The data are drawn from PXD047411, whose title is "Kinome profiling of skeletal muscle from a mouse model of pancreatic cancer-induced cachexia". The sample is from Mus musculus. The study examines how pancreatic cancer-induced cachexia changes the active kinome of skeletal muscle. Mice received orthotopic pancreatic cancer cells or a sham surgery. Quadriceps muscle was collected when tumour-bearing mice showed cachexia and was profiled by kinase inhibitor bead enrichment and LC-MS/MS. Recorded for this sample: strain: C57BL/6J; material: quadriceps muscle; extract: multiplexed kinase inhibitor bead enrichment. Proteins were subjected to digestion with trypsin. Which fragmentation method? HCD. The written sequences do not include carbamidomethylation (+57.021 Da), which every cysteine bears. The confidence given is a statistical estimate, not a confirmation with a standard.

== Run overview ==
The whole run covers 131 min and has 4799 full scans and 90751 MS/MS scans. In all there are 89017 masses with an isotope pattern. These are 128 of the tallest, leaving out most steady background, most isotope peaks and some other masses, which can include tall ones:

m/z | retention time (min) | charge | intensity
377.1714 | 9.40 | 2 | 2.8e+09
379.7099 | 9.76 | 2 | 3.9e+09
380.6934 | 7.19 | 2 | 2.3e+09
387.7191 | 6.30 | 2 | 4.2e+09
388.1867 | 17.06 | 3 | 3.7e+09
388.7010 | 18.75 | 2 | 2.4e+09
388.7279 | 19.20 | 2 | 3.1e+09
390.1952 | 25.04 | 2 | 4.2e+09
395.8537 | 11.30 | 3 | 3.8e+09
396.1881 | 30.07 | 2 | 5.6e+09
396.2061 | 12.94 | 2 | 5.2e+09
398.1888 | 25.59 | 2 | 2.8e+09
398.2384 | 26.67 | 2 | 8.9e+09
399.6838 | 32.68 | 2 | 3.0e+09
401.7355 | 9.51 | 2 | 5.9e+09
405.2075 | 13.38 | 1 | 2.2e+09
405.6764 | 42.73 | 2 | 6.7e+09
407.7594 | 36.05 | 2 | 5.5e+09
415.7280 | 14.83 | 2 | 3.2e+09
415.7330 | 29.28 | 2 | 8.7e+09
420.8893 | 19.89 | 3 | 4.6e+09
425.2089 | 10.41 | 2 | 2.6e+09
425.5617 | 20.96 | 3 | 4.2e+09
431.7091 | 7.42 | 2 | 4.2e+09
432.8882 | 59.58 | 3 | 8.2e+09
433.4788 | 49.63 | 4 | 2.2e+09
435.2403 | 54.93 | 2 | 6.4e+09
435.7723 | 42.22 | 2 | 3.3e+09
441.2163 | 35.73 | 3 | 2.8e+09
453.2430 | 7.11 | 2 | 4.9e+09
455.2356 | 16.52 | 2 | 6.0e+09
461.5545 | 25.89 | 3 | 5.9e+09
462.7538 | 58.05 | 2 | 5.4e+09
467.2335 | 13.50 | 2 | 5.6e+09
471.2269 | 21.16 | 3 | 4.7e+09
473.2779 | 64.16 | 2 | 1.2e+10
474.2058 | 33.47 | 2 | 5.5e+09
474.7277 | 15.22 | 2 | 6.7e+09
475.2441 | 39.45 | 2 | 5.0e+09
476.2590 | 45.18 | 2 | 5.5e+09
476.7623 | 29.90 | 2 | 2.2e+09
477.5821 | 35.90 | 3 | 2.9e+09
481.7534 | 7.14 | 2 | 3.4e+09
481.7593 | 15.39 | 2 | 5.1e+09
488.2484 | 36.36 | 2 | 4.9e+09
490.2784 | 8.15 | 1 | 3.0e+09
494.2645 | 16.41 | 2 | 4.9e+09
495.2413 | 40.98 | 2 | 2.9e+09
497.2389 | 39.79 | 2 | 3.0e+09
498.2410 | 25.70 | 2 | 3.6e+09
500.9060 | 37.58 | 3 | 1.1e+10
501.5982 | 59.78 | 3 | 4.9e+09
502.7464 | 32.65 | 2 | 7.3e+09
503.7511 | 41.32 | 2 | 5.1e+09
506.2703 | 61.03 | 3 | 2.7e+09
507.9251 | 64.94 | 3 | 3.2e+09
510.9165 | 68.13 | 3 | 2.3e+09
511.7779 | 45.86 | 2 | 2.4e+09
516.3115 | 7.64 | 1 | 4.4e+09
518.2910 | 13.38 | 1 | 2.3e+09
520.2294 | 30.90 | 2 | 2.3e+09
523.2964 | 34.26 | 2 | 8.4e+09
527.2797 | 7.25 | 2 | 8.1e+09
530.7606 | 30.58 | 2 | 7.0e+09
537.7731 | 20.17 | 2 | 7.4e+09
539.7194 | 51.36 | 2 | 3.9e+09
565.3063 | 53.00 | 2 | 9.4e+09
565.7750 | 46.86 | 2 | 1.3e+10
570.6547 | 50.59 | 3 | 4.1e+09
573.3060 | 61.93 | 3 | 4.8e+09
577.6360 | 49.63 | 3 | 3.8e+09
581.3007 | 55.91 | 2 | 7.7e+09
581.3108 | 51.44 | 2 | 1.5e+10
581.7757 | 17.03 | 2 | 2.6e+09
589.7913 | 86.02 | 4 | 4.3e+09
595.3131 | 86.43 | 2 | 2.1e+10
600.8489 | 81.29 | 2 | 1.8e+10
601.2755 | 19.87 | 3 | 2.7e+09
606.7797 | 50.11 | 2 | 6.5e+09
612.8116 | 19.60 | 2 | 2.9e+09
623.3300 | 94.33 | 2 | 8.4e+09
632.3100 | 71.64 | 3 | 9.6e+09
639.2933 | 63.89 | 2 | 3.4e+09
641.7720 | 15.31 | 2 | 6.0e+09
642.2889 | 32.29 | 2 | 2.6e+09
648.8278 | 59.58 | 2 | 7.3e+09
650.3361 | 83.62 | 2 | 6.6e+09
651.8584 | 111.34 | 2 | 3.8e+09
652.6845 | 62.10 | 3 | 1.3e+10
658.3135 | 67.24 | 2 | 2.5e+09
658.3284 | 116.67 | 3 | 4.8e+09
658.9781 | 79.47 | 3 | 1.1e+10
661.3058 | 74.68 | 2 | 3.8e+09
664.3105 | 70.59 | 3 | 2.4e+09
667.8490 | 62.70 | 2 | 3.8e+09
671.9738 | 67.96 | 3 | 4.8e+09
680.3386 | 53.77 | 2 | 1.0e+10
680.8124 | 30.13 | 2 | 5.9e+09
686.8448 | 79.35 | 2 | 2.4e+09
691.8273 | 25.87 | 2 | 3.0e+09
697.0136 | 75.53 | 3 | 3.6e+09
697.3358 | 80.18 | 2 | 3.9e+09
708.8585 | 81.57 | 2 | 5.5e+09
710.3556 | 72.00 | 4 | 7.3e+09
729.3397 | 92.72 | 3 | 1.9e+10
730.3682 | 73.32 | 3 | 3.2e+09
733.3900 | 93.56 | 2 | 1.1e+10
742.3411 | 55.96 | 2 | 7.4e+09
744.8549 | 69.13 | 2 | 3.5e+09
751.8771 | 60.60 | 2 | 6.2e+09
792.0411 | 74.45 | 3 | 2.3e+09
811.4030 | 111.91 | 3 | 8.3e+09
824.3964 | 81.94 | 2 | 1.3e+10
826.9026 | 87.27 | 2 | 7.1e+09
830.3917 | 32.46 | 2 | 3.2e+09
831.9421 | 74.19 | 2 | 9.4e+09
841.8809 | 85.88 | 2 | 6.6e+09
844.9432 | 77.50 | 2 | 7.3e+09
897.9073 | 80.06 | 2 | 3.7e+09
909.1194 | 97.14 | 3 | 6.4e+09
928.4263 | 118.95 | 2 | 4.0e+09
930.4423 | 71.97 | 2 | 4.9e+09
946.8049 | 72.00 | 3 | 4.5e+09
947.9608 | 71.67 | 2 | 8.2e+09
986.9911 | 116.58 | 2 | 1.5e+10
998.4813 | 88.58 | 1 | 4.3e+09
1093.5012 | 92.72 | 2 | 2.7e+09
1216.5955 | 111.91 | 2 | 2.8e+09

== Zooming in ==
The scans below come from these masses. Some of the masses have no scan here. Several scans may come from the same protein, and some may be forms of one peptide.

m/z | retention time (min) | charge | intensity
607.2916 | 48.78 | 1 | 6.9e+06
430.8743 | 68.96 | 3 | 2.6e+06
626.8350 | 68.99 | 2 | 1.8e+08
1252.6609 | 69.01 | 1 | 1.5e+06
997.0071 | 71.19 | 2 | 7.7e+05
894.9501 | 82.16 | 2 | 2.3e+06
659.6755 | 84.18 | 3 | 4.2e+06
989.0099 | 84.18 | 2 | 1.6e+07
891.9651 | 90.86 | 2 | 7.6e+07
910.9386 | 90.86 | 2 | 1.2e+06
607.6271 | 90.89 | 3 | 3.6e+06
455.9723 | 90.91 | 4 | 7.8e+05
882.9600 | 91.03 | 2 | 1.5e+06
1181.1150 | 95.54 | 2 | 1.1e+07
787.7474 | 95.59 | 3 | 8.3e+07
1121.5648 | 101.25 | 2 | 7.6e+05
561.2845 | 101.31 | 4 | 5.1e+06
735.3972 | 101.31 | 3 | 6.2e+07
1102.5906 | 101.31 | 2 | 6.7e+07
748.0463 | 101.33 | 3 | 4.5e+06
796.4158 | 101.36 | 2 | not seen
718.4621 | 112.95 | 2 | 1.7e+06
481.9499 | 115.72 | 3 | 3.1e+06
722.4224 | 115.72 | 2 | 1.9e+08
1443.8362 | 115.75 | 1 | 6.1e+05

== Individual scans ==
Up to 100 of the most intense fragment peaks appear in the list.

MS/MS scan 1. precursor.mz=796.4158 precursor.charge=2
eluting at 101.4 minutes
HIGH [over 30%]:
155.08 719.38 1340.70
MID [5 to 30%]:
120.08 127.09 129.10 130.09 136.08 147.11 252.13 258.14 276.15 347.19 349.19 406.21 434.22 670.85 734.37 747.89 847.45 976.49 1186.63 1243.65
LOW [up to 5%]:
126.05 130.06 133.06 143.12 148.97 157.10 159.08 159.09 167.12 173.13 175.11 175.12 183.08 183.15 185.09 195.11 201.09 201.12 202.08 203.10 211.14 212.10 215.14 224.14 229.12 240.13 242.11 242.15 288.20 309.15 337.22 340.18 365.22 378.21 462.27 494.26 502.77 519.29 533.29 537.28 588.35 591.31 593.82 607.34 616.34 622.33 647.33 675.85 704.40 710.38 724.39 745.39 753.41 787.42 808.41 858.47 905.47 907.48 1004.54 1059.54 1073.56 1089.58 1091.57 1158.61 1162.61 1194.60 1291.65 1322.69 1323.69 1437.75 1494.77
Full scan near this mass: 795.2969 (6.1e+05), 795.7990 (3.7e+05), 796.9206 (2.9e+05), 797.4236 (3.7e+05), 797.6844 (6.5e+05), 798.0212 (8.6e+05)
Fragment annotation: {"a2": 127.09, "y1-H2O": 129.10, "y1-NH3": 130.09, "y1": 147.11, "b2": 155.08, "internal-SA": 159.08, "internal-PP-CO": 167.12, "internal-IS-CO": 173.13, "internal-AE-H2O": 183.08, "internal-PI-CO": 183.15, "internal-PP": 195.11, "internal-AE": 201.09, "internal-IS": 201.12, "internal-SN": 202.08, "internal-PI": 211.14, "a3": 224.14, "b3": 252.13, "y2-H2O": 258.14, "y2": 276.15, "internal-GPPG": 309.15, "internal-PIE": 340.18, "y3": 347.19, "b4": 349.19, "internal-PGPI": 365.22, "a5": 378.21, "b5": 406.21, "y4": 434.22, "internal-PPGPI": 462.27, "internal-PGPIE": 494.26, "y5": 533.29, "a7": 588.35, "internal-PPGPIE": 591.31, "y11 2+": 593.82, "internal-PGPIEI": 607.34, "b7": 616.34, "y12 2+": 622.33, "y6": 647.33, "y13 2+": 670.85, "y14-H2O 2+": 710.38, "y14 2+": 719.38, "y7": 734.37, "b8": 745.39, "y15 2+": 747.89, "precursor-H2O 2+": 787.42, "y8": 847.45, "b9": 858.47, "y9": 976.49, "b11": 1059.54, "y10": 1089.58, "b12": 1158.61, "y11": 1186.63, "y12": 1243.65, "y13-H2O": 1322.69, "y13-H2O isotope": 1323.69, "y13": 1340.70, "y14": 1437.75, "y15": 1494.77}
Best candidate: PGPPGPIEISNVSAEK
Posterior probability: 0.99

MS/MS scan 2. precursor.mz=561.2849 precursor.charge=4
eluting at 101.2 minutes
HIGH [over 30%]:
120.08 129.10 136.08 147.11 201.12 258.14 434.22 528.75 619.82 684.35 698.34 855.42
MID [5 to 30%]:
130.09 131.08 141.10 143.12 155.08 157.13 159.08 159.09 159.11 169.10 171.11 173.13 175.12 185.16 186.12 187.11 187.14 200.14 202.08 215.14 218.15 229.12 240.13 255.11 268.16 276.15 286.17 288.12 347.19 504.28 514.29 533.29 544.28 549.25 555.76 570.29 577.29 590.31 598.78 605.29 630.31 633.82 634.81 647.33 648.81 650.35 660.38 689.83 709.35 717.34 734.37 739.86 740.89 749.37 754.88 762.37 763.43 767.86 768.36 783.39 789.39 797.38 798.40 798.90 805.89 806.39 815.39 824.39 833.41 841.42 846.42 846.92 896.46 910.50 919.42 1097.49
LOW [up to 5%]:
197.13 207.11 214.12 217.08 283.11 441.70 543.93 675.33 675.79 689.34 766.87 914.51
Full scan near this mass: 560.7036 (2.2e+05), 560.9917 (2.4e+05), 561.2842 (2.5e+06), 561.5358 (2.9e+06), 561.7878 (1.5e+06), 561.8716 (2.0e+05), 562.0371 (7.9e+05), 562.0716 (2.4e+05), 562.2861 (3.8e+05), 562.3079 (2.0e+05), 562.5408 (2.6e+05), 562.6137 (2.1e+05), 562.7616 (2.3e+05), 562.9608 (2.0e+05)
Compared with scan 1, the neutral mass is about 650.29 Da heavier. Recurring here: that scan's y1, y2, y3, y4, y5, y6 and y7.
Fragment annotation: {"y1-H2O": 129.10, "y1-NH3": 130.09, "y1": 147.11, "a2": 159.11, "b2-H2O": 169.10, "b2": 187.11, "y2-H2O": 258.14, "b3-H2O": 268.16, "y2": 276.15, "b3": 286.17, "internal-SAE": 288.12, "y3": 347.19, "y4": 434.22, "b5": 514.29, "y5": 533.29, "y6-NH3": 630.31, "y6": 647.33, "y13 2+": 689.83, "y7-NH3": 717.34, "y7": 734.37, "y15 2+": 766.87, "y16-H2O 2+": 806.39, "y16 2+": 815.39}
Best candidate: VSVLDVPGPPGPIEISNVSAEK plus a calcium ion in place of two protons (+37.947 Da), site not determined
Posterior probability: 0.90

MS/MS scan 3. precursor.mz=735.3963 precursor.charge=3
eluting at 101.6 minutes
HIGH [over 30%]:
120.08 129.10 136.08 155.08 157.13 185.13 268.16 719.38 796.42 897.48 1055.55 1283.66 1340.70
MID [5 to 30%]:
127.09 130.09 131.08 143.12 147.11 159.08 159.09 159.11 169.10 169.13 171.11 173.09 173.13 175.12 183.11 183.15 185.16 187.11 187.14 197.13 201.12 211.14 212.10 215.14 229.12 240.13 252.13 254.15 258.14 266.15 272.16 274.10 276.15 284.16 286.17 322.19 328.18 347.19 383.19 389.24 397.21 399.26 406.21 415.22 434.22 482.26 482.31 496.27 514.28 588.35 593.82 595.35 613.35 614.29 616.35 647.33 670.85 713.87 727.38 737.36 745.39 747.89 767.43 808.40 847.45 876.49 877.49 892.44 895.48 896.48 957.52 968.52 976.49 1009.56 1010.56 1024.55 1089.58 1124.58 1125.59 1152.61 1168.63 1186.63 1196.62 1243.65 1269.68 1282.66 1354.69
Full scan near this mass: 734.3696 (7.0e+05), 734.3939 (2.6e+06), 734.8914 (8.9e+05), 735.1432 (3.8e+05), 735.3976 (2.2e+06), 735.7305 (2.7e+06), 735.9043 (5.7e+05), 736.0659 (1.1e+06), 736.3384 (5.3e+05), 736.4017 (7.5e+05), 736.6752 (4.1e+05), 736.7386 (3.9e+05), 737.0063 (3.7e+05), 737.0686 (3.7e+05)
Against scan 2, the neutral mass is about 37.94 Da lighter. The peaks in common include that scan's b2, b3, b5, y1, y2, y3, y4 and y6. Moved by the same mass, divided by the ion's charge: scan 2's y13 2+ to 670.85, y15 2+ to 747.89, y16 2+ to 796.42.
Fragment annotation: {"y1-H2O": 129.10, "y1-NH3": 130.09, "y1": 147.11, "a2": 159.11, "b2-H2O": 169.10, "b2": 187.11, "internal-PGP": 252.13, "internal-VPG": 254.15, "y2-H2O": 258.14, "b3-H2O": 268.16, "y2": 276.15, "b3": 286.17, "internal-VLD": 328.18, "y3": 347.19, "internal-GPIE": 397.21, "b4": 399.26, "internal-PGPPG": 406.21, "internal-SVLD": 415.22, "y4": 434.22, "b5-H2O": 496.27, "b5": 514.28, "y11 2+": 593.82, "b6-H2O": 595.35, "b6": 613.35, "y6": 647.33, "y13 2+": 670.85, "y14 2+": 719.38, "y15 2+": 747.89, "b8": 767.43, "y16 2+": 796.42, "y8": 847.45, "y9": 976.49, "y10": 1089.58, "y11": 1186.63, "y12": 1243.65, "y13": 1340.70}
Best candidate: VSVLDVPGPPGPIEISNVSAEK
Posterior probability: 0.99
Probably co-isolated: VTTISAGLIYEFR/2 at m/z 735.40, with y1 175.12, b2 201.12, y2 322.19, y4 614.29, y5 727.38, y7 897.48, y8 968.52, y9 1055.55, y10 1168.63, y11 1269.68

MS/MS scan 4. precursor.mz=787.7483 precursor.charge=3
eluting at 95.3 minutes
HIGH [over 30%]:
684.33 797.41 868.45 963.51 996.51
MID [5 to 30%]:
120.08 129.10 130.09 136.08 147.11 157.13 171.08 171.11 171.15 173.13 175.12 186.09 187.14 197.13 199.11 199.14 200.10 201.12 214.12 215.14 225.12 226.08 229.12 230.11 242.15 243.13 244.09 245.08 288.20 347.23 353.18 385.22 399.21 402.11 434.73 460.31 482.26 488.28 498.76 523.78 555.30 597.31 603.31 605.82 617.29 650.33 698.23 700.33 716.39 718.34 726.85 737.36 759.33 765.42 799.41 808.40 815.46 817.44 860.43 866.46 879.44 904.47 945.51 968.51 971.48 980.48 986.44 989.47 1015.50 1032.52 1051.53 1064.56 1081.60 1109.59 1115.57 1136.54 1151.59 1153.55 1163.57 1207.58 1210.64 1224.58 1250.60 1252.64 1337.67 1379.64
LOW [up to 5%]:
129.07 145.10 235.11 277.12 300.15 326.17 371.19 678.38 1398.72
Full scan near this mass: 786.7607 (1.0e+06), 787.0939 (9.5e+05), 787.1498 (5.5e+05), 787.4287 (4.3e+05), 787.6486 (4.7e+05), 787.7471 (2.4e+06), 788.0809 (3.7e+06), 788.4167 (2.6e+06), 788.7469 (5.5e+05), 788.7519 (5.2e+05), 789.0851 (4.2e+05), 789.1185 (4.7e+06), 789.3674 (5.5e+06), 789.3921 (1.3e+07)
Fragment annotation: {"y1-H2O": 129.10, "y1-NH3": 130.09, "y1": 147.11, "internal-TP-CO": 171.11, "internal-IT-CO": 187.14, "internal-IT-H2O": 197.13, "internal-TP": 199.11, "internal-AQ": 200.10, "a2": 201.12, "internal-IT": 215.14, "b2": 229.12, "internal-QI": 242.15, "internal-DIA": 300.15, "y3": 347.23, "b3": 385.22, "b7 2+": 399.21, "b8 2+": 434.73, "y4": 460.31, "y9 2+": 482.26, "b9 2+": 498.76, "y10-H2O 2+": 523.78, "b10 2+": 555.30, "b11-NH3 2+": 597.31, "b11 2+": 605.82, "internal-PTSSML": 617.29, "y6": 678.38, "b6": 684.33, "y7": 765.42, "b7": 797.41, "y8": 866.46, "b8": 868.45, "y9-H2O": 945.51, "y9": 963.51, "a9": 968.51, "b9": 996.51, "y10": 1064.56, "a10": 1081.60, "b10": 1109.59, "y11": 1151.59, "b11": 1210.64, "y12": 1252.64, "b13": 1398.72}
Best candidate: DIRPSDIAQITSTPTSSMLTVK
Posterior probability: 0.99

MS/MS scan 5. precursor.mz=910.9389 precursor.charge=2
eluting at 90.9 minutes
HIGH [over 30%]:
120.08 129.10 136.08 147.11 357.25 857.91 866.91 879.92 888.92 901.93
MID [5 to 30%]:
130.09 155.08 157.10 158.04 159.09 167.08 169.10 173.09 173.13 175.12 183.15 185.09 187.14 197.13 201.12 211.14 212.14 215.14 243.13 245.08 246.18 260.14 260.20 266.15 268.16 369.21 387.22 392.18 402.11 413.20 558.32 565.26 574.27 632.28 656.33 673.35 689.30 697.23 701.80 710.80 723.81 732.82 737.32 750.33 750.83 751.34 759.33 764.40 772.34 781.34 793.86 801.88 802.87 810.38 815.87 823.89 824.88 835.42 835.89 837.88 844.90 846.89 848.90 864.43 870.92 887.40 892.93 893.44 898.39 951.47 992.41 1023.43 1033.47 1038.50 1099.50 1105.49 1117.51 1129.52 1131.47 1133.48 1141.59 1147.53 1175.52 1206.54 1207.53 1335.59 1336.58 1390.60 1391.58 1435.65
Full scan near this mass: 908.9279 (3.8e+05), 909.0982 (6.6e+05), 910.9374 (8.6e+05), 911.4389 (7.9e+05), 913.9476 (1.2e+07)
Fragment annotation: {"y1-H2O": 129.10, "y1-NH3": 130.09, "y1": 147.11, "b2-H2O": 155.08, "imm W": 159.09, "b2": 173.09, "y2": 260.20, "b3-H2O": 268.16, "y3": 357.25, "b4-H2O": 369.21, "b4": 387.22, "y6": 558.32, "y11-H2O 2+": 565.26, "y11 2+": 574.27, "y7": 673.35, "y16-NH3 2+": 866.91, "precursor-H2O 2+": 901.93, "y11-H2O": 1129.52, "y11": 1147.53}
Best candidate: ATLTWTPPLEDGGSPIK, carrying a calcium ion in place of two protons (+37.947 Da) at an undetermined site
Posterior probability: 0.90

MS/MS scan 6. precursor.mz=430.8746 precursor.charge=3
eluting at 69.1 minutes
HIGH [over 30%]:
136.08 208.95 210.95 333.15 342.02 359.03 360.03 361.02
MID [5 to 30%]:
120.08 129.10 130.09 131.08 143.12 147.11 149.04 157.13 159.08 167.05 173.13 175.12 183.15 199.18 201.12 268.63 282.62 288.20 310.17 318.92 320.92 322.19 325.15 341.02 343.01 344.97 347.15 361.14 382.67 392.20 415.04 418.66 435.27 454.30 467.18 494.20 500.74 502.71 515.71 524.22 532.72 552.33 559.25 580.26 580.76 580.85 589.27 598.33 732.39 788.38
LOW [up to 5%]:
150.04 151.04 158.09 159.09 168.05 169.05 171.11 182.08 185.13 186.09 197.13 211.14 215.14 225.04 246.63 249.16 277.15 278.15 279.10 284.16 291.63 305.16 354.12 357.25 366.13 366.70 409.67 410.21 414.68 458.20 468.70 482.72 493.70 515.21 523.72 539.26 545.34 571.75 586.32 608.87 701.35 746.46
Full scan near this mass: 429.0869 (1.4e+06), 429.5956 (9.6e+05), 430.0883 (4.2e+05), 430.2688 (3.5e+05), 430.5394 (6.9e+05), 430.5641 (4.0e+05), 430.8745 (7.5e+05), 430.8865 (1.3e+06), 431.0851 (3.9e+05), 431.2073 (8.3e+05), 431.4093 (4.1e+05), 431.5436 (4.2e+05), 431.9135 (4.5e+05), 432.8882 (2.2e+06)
Fragment annotation: {"imm F": 120.08, "imm Y": 136.08, "y1-NH3": 158.09, "y1": 175.12, "a2": 199.18, "y2-NH3": 305.16, "y2": 322.19, "y3": 435.27, "y7 2+": 468.70, "y8-H2O 2+": 523.72, "y8-NH3 2+": 524.22, "y8 2+": 532.72, "y9-H2O 2+": 580.26, "y9-NH3 2+": 580.76, "y9 2+": 589.27, "y4": 598.33}
Best candidate: LIQGNEYLFR + a calcium ion in place of two protons (+37.947 Da) (site open)
Posterior probability: 0.75

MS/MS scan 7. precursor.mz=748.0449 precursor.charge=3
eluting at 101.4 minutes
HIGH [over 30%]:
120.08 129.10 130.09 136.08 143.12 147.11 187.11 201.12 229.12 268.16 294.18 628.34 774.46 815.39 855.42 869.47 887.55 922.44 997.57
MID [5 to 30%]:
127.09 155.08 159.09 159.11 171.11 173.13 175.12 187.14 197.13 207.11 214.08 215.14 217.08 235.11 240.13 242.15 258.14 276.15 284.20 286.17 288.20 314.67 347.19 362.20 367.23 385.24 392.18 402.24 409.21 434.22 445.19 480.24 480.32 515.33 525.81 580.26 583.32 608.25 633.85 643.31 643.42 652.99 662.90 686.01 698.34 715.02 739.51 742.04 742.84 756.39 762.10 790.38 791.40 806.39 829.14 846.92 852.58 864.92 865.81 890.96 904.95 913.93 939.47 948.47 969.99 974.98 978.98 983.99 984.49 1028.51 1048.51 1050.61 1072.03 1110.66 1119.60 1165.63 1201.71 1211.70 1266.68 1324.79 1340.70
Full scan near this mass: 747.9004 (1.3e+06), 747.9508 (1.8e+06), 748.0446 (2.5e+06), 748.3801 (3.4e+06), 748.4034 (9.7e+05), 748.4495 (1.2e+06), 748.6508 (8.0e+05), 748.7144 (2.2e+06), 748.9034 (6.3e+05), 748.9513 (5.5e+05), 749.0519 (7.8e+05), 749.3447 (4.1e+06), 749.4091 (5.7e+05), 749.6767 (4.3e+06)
Fragment annotation: {"y1-H2O": 129.10, "y1-NH3": 130.09, "y1": 147.11, "a2": 159.11, "b2": 187.11, "y2-H2O": 258.14, "b3-H2O": 268.16, "y2": 276.15, "b3": 286.17, "y3": 347.19, "y4": 434.22, "y19 3+": 652.99, "y20 3+": 686.01, "y21 3+": 715.02, "precursor-H2O 3+": 742.04, "y16-H2O 2+": 806.39, "y16 2+": 815.39, "y17 2+": 864.92, "y18-NH3 2+": 913.93, "y18 2+": 922.44, "y19 2+": 978.98, "y20 2+": 1028.51, "y21 2+": 1072.03}
Best candidate: VSVLDVPGPPGPIEISNVSAEK with a calcium ion in place of two protons (+37.947 Da) (unlocalised)
Posterior probability: 0.40

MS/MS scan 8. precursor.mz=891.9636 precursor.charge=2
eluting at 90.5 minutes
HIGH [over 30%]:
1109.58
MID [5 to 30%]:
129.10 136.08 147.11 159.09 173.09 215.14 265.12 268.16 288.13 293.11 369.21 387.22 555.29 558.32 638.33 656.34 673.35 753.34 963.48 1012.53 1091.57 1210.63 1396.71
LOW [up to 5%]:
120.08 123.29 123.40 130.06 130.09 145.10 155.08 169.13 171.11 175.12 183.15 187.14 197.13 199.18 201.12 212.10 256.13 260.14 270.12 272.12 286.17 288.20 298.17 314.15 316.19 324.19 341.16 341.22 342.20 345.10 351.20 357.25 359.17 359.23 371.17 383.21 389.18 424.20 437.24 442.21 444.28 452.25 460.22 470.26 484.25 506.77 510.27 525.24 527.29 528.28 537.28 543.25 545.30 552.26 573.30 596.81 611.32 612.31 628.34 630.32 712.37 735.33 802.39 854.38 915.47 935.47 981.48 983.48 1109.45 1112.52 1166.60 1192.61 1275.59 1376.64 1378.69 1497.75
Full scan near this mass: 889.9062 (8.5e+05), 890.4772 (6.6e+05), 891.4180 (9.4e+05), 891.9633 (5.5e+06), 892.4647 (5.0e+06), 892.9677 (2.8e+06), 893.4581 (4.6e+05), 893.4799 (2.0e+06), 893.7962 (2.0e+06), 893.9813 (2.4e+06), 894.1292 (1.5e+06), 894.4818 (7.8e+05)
Compared with scan 5, this peptide measures about 37.95 Da lighter. Recurring here: scan 5's b2, b4, y1, y3, y6 and y7. Shifted by that mass, divided by the ion's charge: that scan's y11 to 1109.58, y11 2+ to 555.29.
Fragment annotation: {"y1-H2O": 129.10, "y1-NH3": 130.09, "a2": 145.10, "y1": 147.11, "b2-H2O": 155.08, "imm W": 159.09, "b2": 173.09, "internal-TL-CO": 187.14, "internal-TL-H2O": 197.13, "internal-TL": 215.14, "internal-TW-CO": 260.14, "b3-H2O": 268.16, "internal-TW-H2O": 270.12, "b3": 286.17, "internal-TW": 288.13, "internal-SPI": 298.17, "internal-TLT": 316.19, "y3": 357.25, "a4": 359.23, "b4-H2O": 369.21, "internal-TWT-H2O": 371.17, "b4": 387.22, "internal-TWT": 389.18, "internal-PPLE": 437.24, "y4": 444.28, "y10 2+": 506.77, "a5": 545.30, "internal-PPLED": 552.26, "y11 2+": 555.29, "y6": 558.32, "b5": 573.30, "y12-H2O 2+": 596.81, "b6-H2O": 656.34, "y7": 673.35, "y8": 802.39, "y9": 915.47, "y10": 1012.53, "y11-H2O": 1091.57, "y11": 1109.58, "y12-H2O": 1192.61, "y12": 1210.63, "y13-H2O": 1378.69, "y13": 1396.71, "y14": 1497.75}
Best candidate: ATLTWTPPLEDGGSPIK
Posterior probability: 0.99

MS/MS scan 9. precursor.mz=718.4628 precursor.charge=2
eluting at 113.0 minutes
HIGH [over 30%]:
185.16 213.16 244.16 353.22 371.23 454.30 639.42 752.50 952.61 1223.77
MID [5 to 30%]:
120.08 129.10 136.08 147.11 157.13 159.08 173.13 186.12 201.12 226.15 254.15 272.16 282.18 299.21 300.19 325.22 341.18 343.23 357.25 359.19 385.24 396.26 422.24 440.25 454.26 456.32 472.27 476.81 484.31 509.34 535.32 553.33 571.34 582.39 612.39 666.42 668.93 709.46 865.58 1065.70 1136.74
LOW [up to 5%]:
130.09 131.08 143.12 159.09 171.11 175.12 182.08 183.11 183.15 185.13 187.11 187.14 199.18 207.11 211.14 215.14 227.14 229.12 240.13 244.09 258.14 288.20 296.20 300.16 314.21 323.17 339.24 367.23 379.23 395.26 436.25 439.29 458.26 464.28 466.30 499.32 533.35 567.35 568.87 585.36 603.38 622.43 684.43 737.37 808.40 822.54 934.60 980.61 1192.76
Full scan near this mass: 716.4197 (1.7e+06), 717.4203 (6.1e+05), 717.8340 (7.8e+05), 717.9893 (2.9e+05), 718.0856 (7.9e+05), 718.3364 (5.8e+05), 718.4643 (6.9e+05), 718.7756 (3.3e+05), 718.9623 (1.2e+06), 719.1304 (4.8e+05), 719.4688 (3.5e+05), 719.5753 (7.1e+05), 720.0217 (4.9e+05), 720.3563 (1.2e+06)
Fragment annotation: {"y1-H2O": 129.10, "y1-NH3": 130.09, "internal-SA-CO": 131.08, "internal-LG-CO": 143.12, "y1": 147.11, "internal-AI-CO": 157.13, "internal-SA": 159.08, "internal-LG": 171.11, "internal-LS-CO": 173.13, "internal-LS-H2O": 183.11, "internal-PL-CO": 183.15, "internal-AI": 185.13, "a2": 185.16, "internal-GK": 186.12, "internal-LS": 201.12, "internal-PL": 211.14, "b2": 213.16, "y2-H2O": 226.15, "y2-NH3": 227.14, "y2": 244.16, "internal-LSA-H2O": 254.15, "internal-LSA": 272.16, "b3-H2O": 282.18, "internal-ISI-H2O": 296.20, "internal-LGK": 299.21, "b3": 300.19, "internal-ISI": 314.21, "y3-H2O": 339.24, "a4": 343.23, "b4-H2O": 353.22, "y3": 357.25, "internal-SAIS": 359.19, "b4": 371.23, "internal-LSAI": 385.24, "internal-LGKP": 396.26, "y4": 454.30, "a5": 456.32, "b5-H2O": 466.30, "y9 2+": 476.81, "b5": 484.31, "y10 2+": 533.35, "b6-H2O": 553.33, "y11 2+": 568.87, "b6": 571.34, "y5": 582.39, "y12-H2O 2+": 603.38, "y12 2+": 612.39, "y6": 639.42, "b7-H2O": 666.42, "y13 2+": 668.93, "b7": 684.43, "precursor-H2O 2+": 709.46, "y7": 752.50, "y8": 865.58, "y9-H2O": 934.60, "y9": 952.61, "y10": 1065.70, "y11": 1136.74, "b12": 1192.76, "y12": 1223.77}
Best candidate: VLSAISILGKPLPK
Posterior probability: 0.99

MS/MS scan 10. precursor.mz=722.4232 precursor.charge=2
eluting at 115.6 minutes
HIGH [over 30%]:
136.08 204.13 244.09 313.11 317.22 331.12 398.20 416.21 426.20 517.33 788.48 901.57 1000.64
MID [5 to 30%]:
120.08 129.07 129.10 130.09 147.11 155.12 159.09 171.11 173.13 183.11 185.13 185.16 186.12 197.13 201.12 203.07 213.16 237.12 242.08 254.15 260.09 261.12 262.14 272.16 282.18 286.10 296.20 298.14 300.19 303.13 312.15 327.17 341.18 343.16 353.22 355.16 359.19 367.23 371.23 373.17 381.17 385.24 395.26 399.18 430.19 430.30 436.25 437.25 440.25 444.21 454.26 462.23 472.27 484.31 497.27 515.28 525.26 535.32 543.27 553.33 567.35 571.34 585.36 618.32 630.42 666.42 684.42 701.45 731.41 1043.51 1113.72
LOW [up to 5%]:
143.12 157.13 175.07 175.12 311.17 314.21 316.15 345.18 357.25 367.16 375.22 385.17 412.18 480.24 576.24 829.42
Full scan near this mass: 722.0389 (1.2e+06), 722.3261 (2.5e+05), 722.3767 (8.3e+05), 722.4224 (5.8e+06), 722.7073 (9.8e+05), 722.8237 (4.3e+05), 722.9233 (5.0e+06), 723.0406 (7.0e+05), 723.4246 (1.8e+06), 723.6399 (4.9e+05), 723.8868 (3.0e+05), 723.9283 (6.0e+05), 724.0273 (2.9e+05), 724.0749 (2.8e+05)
Fragment annotation: {"b2": 129.07, "y1-H2O": 129.10, "y1-NH3": 130.09, "internal-LG-CO": 143.12, "y1": 147.11, "internal-AI-CO": 157.13, "internal-LG": 171.11, "internal-SI-CO": 173.13, "internal-DS-CO": 175.07, "internal-SI-H2O": 183.11, "internal-AI": 185.13, "internal-IV-CO": 185.16, "y2-H2O": 186.12, "internal-SI": 201.12, "internal-DS": 203.07, "y2": 204.13, "internal-IV": 213.16, "internal-GDS-H2O": 242.08, "b3": 244.09, "internal-LSA-H2O": 254.15, "internal-GDS": 260.09, "internal-LSA": 272.16, "internal-ISI-H2O": 296.20, "internal-DSI-H2O": 298.14, "y3-NH3": 300.19, "a4": 303.13, "b4-H2O": 313.11, "internal-ISI": 314.21, "internal-DSI": 316.15, "y3": 317.22, "b4": 331.12, "internal-SAIS": 359.19, "internal-VLSA": 371.23, "internal-GDSI": 373.17, "internal-LSAI": 385.24, "a5": 416.21, "b5-H2O": 426.20, "y4": 430.30, "b5": 444.21, "a6": 515.28, "y5": 517.33, "b6-H2O": 525.26, "b6": 543.27, "y6": 630.42, "y7-NH3": 684.42, "y7": 701.45, "y8": 788.48, "y9": 901.57, "y10": 1000.64, "y11": 1113.72}
Best candidate: AGDSIVLSAISILGK
Posterior probability: 0.99

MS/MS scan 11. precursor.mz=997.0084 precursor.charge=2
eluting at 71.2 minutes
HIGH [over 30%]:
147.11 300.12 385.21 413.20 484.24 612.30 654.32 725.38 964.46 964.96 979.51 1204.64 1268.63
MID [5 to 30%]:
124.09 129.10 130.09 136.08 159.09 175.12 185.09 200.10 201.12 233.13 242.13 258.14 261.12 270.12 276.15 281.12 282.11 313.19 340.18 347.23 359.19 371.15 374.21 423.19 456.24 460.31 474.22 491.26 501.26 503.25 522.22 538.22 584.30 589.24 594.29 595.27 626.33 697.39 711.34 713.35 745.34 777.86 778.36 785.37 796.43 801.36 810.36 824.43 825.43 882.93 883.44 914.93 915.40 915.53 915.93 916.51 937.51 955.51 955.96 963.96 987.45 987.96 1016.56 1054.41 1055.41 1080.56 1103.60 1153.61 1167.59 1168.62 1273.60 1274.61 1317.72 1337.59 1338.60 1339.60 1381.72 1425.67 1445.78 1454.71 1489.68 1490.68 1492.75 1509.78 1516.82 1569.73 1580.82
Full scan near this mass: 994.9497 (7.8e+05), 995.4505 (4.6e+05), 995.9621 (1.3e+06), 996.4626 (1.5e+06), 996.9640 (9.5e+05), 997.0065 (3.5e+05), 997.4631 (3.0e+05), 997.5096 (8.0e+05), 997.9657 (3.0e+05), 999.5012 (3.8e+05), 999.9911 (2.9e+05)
Against scan 4, the neutral mass is about 368.22 Da lighter. Recurring here: that scan's y1, y3 and y4.
Fragment annotation: {"y1-H2O": 129.10, "y1-NH3": 130.09, "y1": 147.11, "b2": 185.09, "b3-H2O": 282.11, "b3": 300.12, "internal-IAQ": 313.19, "y3": 347.23, "a4": 385.21, "b4": 413.20, "a5": 456.24, "y4": 460.31, "b5": 484.24, "y11 2+": 584.30, "b6-H2O": 594.29, "b6-NH3": 595.27, "b6": 612.30, "a7": 697.39, "b7": 725.38, "y9": 979.51, "y10-CH4SO": 1016.56, "y10": 1080.56, "y11": 1167.59, "y12-CH4SO": 1204.64, "y12": 1268.63, "y13-CH4SO": 1317.72, "y13": 1381.72, "y14-CH4SO": 1445.78, "y14-NH3": 1492.75, "y14": 1509.78, "y15-CH4SO": 1516.82, "y15": 1580.82}
Best candidate: PSDIAQITSTPTSSM[Oxidation]LTVK
Posterior probability: 0.80
Other contenders: PSDIAQITSTP[Oxidation]TSSMLTVK (0.15)
Too few site-determining ions to place the modification firmly.

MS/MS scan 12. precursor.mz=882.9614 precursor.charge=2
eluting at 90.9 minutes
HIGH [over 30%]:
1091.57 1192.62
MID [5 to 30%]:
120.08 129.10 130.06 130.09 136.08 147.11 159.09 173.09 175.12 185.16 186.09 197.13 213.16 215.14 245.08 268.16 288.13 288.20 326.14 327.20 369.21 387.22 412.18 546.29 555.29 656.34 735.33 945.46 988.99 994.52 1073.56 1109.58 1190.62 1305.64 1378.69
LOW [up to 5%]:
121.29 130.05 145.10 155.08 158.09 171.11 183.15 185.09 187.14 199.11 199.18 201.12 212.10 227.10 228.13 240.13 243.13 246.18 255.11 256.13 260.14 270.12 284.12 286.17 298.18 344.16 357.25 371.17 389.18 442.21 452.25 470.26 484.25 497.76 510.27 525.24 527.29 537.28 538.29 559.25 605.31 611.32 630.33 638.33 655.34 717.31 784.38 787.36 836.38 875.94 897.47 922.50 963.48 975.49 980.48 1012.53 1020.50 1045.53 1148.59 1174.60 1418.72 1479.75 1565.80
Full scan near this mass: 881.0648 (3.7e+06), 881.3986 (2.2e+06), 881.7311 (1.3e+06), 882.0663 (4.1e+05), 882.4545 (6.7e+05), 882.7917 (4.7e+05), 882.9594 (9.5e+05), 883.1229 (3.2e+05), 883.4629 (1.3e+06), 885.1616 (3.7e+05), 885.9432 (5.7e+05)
Fragment annotation: no assignments
Best candidate: unidentified

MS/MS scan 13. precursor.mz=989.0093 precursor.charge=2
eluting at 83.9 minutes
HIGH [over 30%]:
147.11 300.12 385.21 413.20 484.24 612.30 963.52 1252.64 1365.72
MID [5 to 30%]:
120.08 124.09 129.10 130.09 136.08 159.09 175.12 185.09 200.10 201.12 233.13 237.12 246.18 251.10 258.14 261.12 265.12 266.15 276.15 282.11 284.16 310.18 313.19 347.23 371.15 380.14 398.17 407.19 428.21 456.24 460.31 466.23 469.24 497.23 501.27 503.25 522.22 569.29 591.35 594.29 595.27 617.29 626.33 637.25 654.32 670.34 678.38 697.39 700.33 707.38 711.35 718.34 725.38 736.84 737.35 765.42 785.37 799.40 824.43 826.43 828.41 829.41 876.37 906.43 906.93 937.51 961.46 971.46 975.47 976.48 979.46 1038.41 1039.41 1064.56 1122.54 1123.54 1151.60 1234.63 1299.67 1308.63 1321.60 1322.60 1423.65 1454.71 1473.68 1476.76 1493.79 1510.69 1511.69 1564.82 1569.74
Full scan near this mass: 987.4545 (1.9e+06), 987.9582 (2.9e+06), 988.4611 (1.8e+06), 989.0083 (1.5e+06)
Relative to scan 4, the neutral mass is about 384.22 Da lighter. Shared peaks include that scan's y3, y4, y6, y7, y9, y10, y11 and y12. Moved by the same mass: that scan's b6 to 300.12 (b3 here), b7 to 413.20 (b4 here), b8 to 484.24 (b5 here), b9 to 612.30 (b6 here), b10 to 725.38 (b7 here).
Fragment annotation: {"y1-H2O": 129.10, "y1-NH3": 130.09, "y1": 147.11, "b2": 185.09, "internal-AQ": 200.10, "internal-TV": 201.12, "y2": 246.18, "b3-H2O": 282.11, "b3": 300.12, "internal-IAQ": 313.19, "y3": 347.23, "a4": 385.21, "b4": 413.20, "internal-DIAQ": 428.21, "a5": 456.24, "y4": 460.31, "b5-H2O": 466.23, "b5": 484.24, "y5": 591.35, "b6-H2O": 594.29, "b6-NH3": 595.27, "b6": 612.30, "internal-PTSSML": 617.29, "y6": 678.38, "a7": 697.39, "b7-H2O": 707.38, "b7": 725.38, "y7": 765.42, "b8": 826.43, "y9": 963.52, "y10": 1064.56, "y11": 1151.60, "y12-H2O": 1234.63, "y12": 1252.64, "y13": 1365.72, "y14-NH3": 1476.76, "y14": 1493.79, "y15": 1564.82}
Best candidate: PSDIAQITSTPTSSMLTVK
Posterior probability: 0.99

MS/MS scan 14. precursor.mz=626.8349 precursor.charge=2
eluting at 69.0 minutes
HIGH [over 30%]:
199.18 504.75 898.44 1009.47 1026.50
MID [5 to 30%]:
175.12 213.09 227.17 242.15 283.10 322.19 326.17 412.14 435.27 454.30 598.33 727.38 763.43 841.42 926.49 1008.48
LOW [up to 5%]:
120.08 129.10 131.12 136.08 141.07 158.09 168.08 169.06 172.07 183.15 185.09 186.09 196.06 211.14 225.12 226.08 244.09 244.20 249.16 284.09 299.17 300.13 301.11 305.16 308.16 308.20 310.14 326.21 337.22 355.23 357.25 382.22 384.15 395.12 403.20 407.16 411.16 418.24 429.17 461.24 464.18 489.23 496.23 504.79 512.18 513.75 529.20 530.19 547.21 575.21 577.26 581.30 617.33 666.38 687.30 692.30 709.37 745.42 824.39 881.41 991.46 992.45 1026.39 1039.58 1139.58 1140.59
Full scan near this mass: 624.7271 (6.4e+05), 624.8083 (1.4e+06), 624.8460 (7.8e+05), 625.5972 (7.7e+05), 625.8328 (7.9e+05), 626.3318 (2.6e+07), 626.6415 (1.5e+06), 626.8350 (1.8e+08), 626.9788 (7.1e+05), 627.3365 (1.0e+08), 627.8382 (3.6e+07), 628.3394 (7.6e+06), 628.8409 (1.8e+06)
Fragment annotation: {"imm F": 120.08, "imm Y": 136.08, "y1-NH3": 158.09, "internal-GN": 172.07, "y1": 175.12, "internal-QG": 186.09, "a2": 199.18, "internal-NE-H2O": 226.08, "b2": 227.17, "internal-IQ": 242.15, "internal-NE": 244.09, "internal-GNE-H2O": 283.10, "internal-IQG": 299.17, "internal-QGN": 300.13, "internal-GNE": 301.11, "y2-NH3": 305.16, "y2": 322.19, "b3-H2O": 337.22, "b3": 355.23, "internal-NEY": 407.16, "y3-NH3": 418.24, "internal-QGNE": 429.17, "y3": 435.27, "internal-GNEY": 464.18, "y8-H2O 2+": 504.75, "y8 2+": 513.75, "y4-NH3": 581.30, "y4": 598.33, "y5-H2O": 709.37, "y5": 727.38, "y6-NH3": 824.39, "y6": 841.42, "y7-NH3": 881.41, "y7": 898.44, "y8-H2O": 1008.48, "y8-NH3": 1009.47, "y8": 1026.50, "y9": 1139.58, "y9 isotope": 1140.59}
Best candidate: LIQGNEYLFR
Posterior probability: 0.99
Probably co-isolated: DPIYPPDPPIK/2 at m/z 626.33, with b2 213.09, b3 326.17, y3 357.25, y4 454.30, b4 489.23, y6 666.38, y7 763.43, y8 926.49, y9 1039.58

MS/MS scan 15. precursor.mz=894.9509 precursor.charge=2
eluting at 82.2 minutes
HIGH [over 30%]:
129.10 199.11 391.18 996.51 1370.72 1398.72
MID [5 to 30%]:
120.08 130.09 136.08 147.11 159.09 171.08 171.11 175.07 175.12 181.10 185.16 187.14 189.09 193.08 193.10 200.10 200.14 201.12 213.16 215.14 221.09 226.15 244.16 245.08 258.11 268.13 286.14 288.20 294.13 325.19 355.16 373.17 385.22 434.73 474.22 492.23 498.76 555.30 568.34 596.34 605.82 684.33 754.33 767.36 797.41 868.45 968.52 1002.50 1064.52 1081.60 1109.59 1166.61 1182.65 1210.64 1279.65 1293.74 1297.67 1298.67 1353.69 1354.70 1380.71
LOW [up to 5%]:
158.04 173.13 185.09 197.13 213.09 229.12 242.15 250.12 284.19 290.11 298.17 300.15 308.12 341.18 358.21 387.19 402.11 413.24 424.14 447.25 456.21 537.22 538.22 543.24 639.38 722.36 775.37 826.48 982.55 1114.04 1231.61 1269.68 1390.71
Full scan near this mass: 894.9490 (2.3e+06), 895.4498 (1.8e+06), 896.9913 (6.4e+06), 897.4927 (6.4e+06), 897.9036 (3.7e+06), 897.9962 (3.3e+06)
Relative to scan 4, the neutral mass is about 572.34 Da lighter. Recurring here: scan 4's b8 2+, b9, b9 2+, b10, b10 2+, b11, b11 2+ and b13. Shifted by that mass: scan 4's y7 to 193.08 (y2 here), y8 to 294.13 (y3 here), y9 to 391.18 (y4 here), y10 to 492.23 (y5 here).
Fragment annotation: {"y2-H2O": 175.07, "y2": 193.08, "a2": 201.12, "b2": 229.12, "internal-STP-H2O": 268.13, "internal-STP": 286.14, "y3": 294.13, "internal-DIA": 300.15, "y4-H2O": 373.17, "b3": 385.22, "y4": 391.18, "b8 2+": 434.73, "y5-H2O": 474.22, "y5": 492.23, "b9 2+": 498.76, "b10 2+": 555.30, "b11 2+": 605.82, "b6": 684.33, "b7": 797.41, "b8": 868.45, "b9": 996.51, "a10": 1081.60, "b10": 1109.59, "a11": 1182.65, "b11": 1210.64, "a12": 1269.68, "b12-H2O": 1279.65, "b12": 1297.67, "b12 isotope": 1298.67, "a13": 1370.72, "b13-H2O": 1380.71, "b13": 1398.72}
Best candidate: DIRPSDIAQITSTPTSS
Posterior probability: 0.99

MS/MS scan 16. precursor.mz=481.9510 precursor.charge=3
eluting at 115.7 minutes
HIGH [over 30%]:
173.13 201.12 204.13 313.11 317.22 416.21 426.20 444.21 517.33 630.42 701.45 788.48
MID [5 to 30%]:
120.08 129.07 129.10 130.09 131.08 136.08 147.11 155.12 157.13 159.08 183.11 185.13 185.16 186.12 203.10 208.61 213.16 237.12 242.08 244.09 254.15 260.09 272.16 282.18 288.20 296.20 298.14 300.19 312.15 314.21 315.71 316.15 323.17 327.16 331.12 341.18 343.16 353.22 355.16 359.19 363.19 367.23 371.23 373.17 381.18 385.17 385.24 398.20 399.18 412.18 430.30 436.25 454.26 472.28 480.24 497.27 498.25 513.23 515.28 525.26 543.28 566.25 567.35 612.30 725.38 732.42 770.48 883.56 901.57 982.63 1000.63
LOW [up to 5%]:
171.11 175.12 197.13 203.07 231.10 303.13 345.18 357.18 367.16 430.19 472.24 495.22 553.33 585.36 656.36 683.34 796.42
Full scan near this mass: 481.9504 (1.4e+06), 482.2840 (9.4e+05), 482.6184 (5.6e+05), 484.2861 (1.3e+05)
The same neutral mass as scan 10, at another charge and at about the same time. The peaks in common include scan 10's y3, y4, y5, y6, y7, y8, y9 and y10.
Fragment annotation: {"b2": 129.07, "y1-H2O": 129.10, "y1-NH3": 130.09, "internal-SA-CO": 131.08, "y1": 147.11, "internal-AI-CO": 157.13, "internal-SA": 159.08, "internal-LG": 171.11, "internal-SI-CO": 173.13, "internal-SI-H2O": 183.11, "internal-AI": 185.13, "internal-IV-CO": 185.16, "y2-H2O": 186.12, "internal-SI": 201.12, "internal-DS": 203.07, "y2": 204.13, "internal-IV": 213.16, "internal-GDS-H2O": 242.08, "b3": 244.09, "internal-LSA-H2O": 254.15, "internal-GDS": 260.09, "internal-LSA": 272.16, "internal-ISI-H2O": 296.20, "internal-DSI-H2O": 298.14, "y3-NH3": 300.19, "a4": 303.13, "b4-H2O": 313.11, "internal-ISI": 314.21, "y6 2+": 315.71, "internal-DSI": 316.15, "y3": 317.22, "b4": 331.12, "internal-SAIS": 359.19, "internal-VLSA": 371.23, "internal-GDSI": 373.17, "internal-LSAI": 385.24, "a5": 416.21, "b5-H2O": 426.20, "y4": 430.30, "b5": 444.21, "a6": 515.28, "y5": 517.33, "b6-H2O": 525.26, "b6": 543.28, "y6": 630.42, "b7": 656.36, "y7": 701.45, "b8-H2O": 725.38, "y8-H2O": 770.48, "y8": 788.48, "b9-H2O": 796.42, "y9-H2O": 883.56, "y9": 901.57, "y10-H2O": 982.63, "y10": 1000.63}
Best candidate: AGDSIVLSAISILGK
Posterior probability: 0.99

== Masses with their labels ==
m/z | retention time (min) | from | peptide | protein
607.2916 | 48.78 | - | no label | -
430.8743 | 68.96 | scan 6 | LIQGNEYLFR plus a calcium ion in place of two protons (+37.947 Da), site not determined (uncertain) | Ttn, if the peptide is right
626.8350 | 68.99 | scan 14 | LIQGNEYLFR | Ttn
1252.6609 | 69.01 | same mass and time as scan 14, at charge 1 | LIQGNEYLFR | Ttn
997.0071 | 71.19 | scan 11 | PSDIAQITSTPTSSM[Oxidation]LTVK (site uncertain) | Ttn
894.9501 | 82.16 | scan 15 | DIRPSDIAQITSTPTSS | Ttn
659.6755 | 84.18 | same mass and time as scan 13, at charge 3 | PSDIAQITSTPTSSMLTVK | Ttn
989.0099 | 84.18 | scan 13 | PSDIAQITSTPTSSMLTVK | Ttn
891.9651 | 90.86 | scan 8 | ATLTWTPPLEDGGSPIK | Ttn
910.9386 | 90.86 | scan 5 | ATLTWTPPLEDGGSPIK plus a calcium ion in place of two protons (+37.947 Da), site not determined | Ttn
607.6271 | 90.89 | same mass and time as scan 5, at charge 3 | ATLTWTPPLEDGGSPIK and a calcium ion in place of two protons (+37.947 Da), position not fixed by the fragments | Ttn
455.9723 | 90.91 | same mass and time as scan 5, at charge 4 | ATLTWTPPLEDGGSPIK with a calcium ion in place of two protons (+37.947 Da) (unlocalised) | Ttn
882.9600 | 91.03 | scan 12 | no label | -
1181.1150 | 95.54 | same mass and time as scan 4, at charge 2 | DIRPSDIAQITSTPTSSMLTVK | Ttn
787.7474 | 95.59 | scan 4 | DIRPSDIAQITSTPTSSMLTVK | Ttn
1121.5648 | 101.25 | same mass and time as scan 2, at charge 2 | VSVLDVPGPPGPIEISNVSAEK, carrying a calcium ion in place of two protons (+37.947 Da) at an undetermined site | Ttn
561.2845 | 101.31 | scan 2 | VSVLDVPGPPGPIEISNVSAEK and a calcium ion in place of two protons (+37.947 Da), position not fixed by the fragments | Ttn
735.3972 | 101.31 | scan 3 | VSVLDVPGPPGPIEISNVSAEK | Ttn
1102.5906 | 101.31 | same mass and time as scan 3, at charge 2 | VSVLDVPGPPGPIEISNVSAEK | Ttn
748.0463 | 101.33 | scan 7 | VSVLDVPGPPGPIEISNVSAEK and a calcium ion in place of two protons (+37.947 Da), position not fixed by the fragments (only a guess) | Ttn, if the peptide is right
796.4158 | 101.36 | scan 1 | PGPPGPIEISNVSAEK | Ttn
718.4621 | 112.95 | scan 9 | VLSAISILGKPLPK | Ttn
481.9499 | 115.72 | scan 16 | AGDSIVLSAISILGK | Ttn
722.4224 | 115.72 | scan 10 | AGDSIVLSAISILGK | Ttn
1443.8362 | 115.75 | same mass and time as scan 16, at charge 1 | AGDSIVLSAISILGK | Ttn

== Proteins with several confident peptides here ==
- Scans 1, 2, 3, 4, 5, 8, 9, 10, 11, 13, 14, 15 and 16: 9 peptides of Titin (Ttn, A2ASS6). These scans cover residues 22181-22199, 22208-22229, 22256-22294 and 22325-22334 of its 35213 residues. Scans 6 and 7 may belong here too.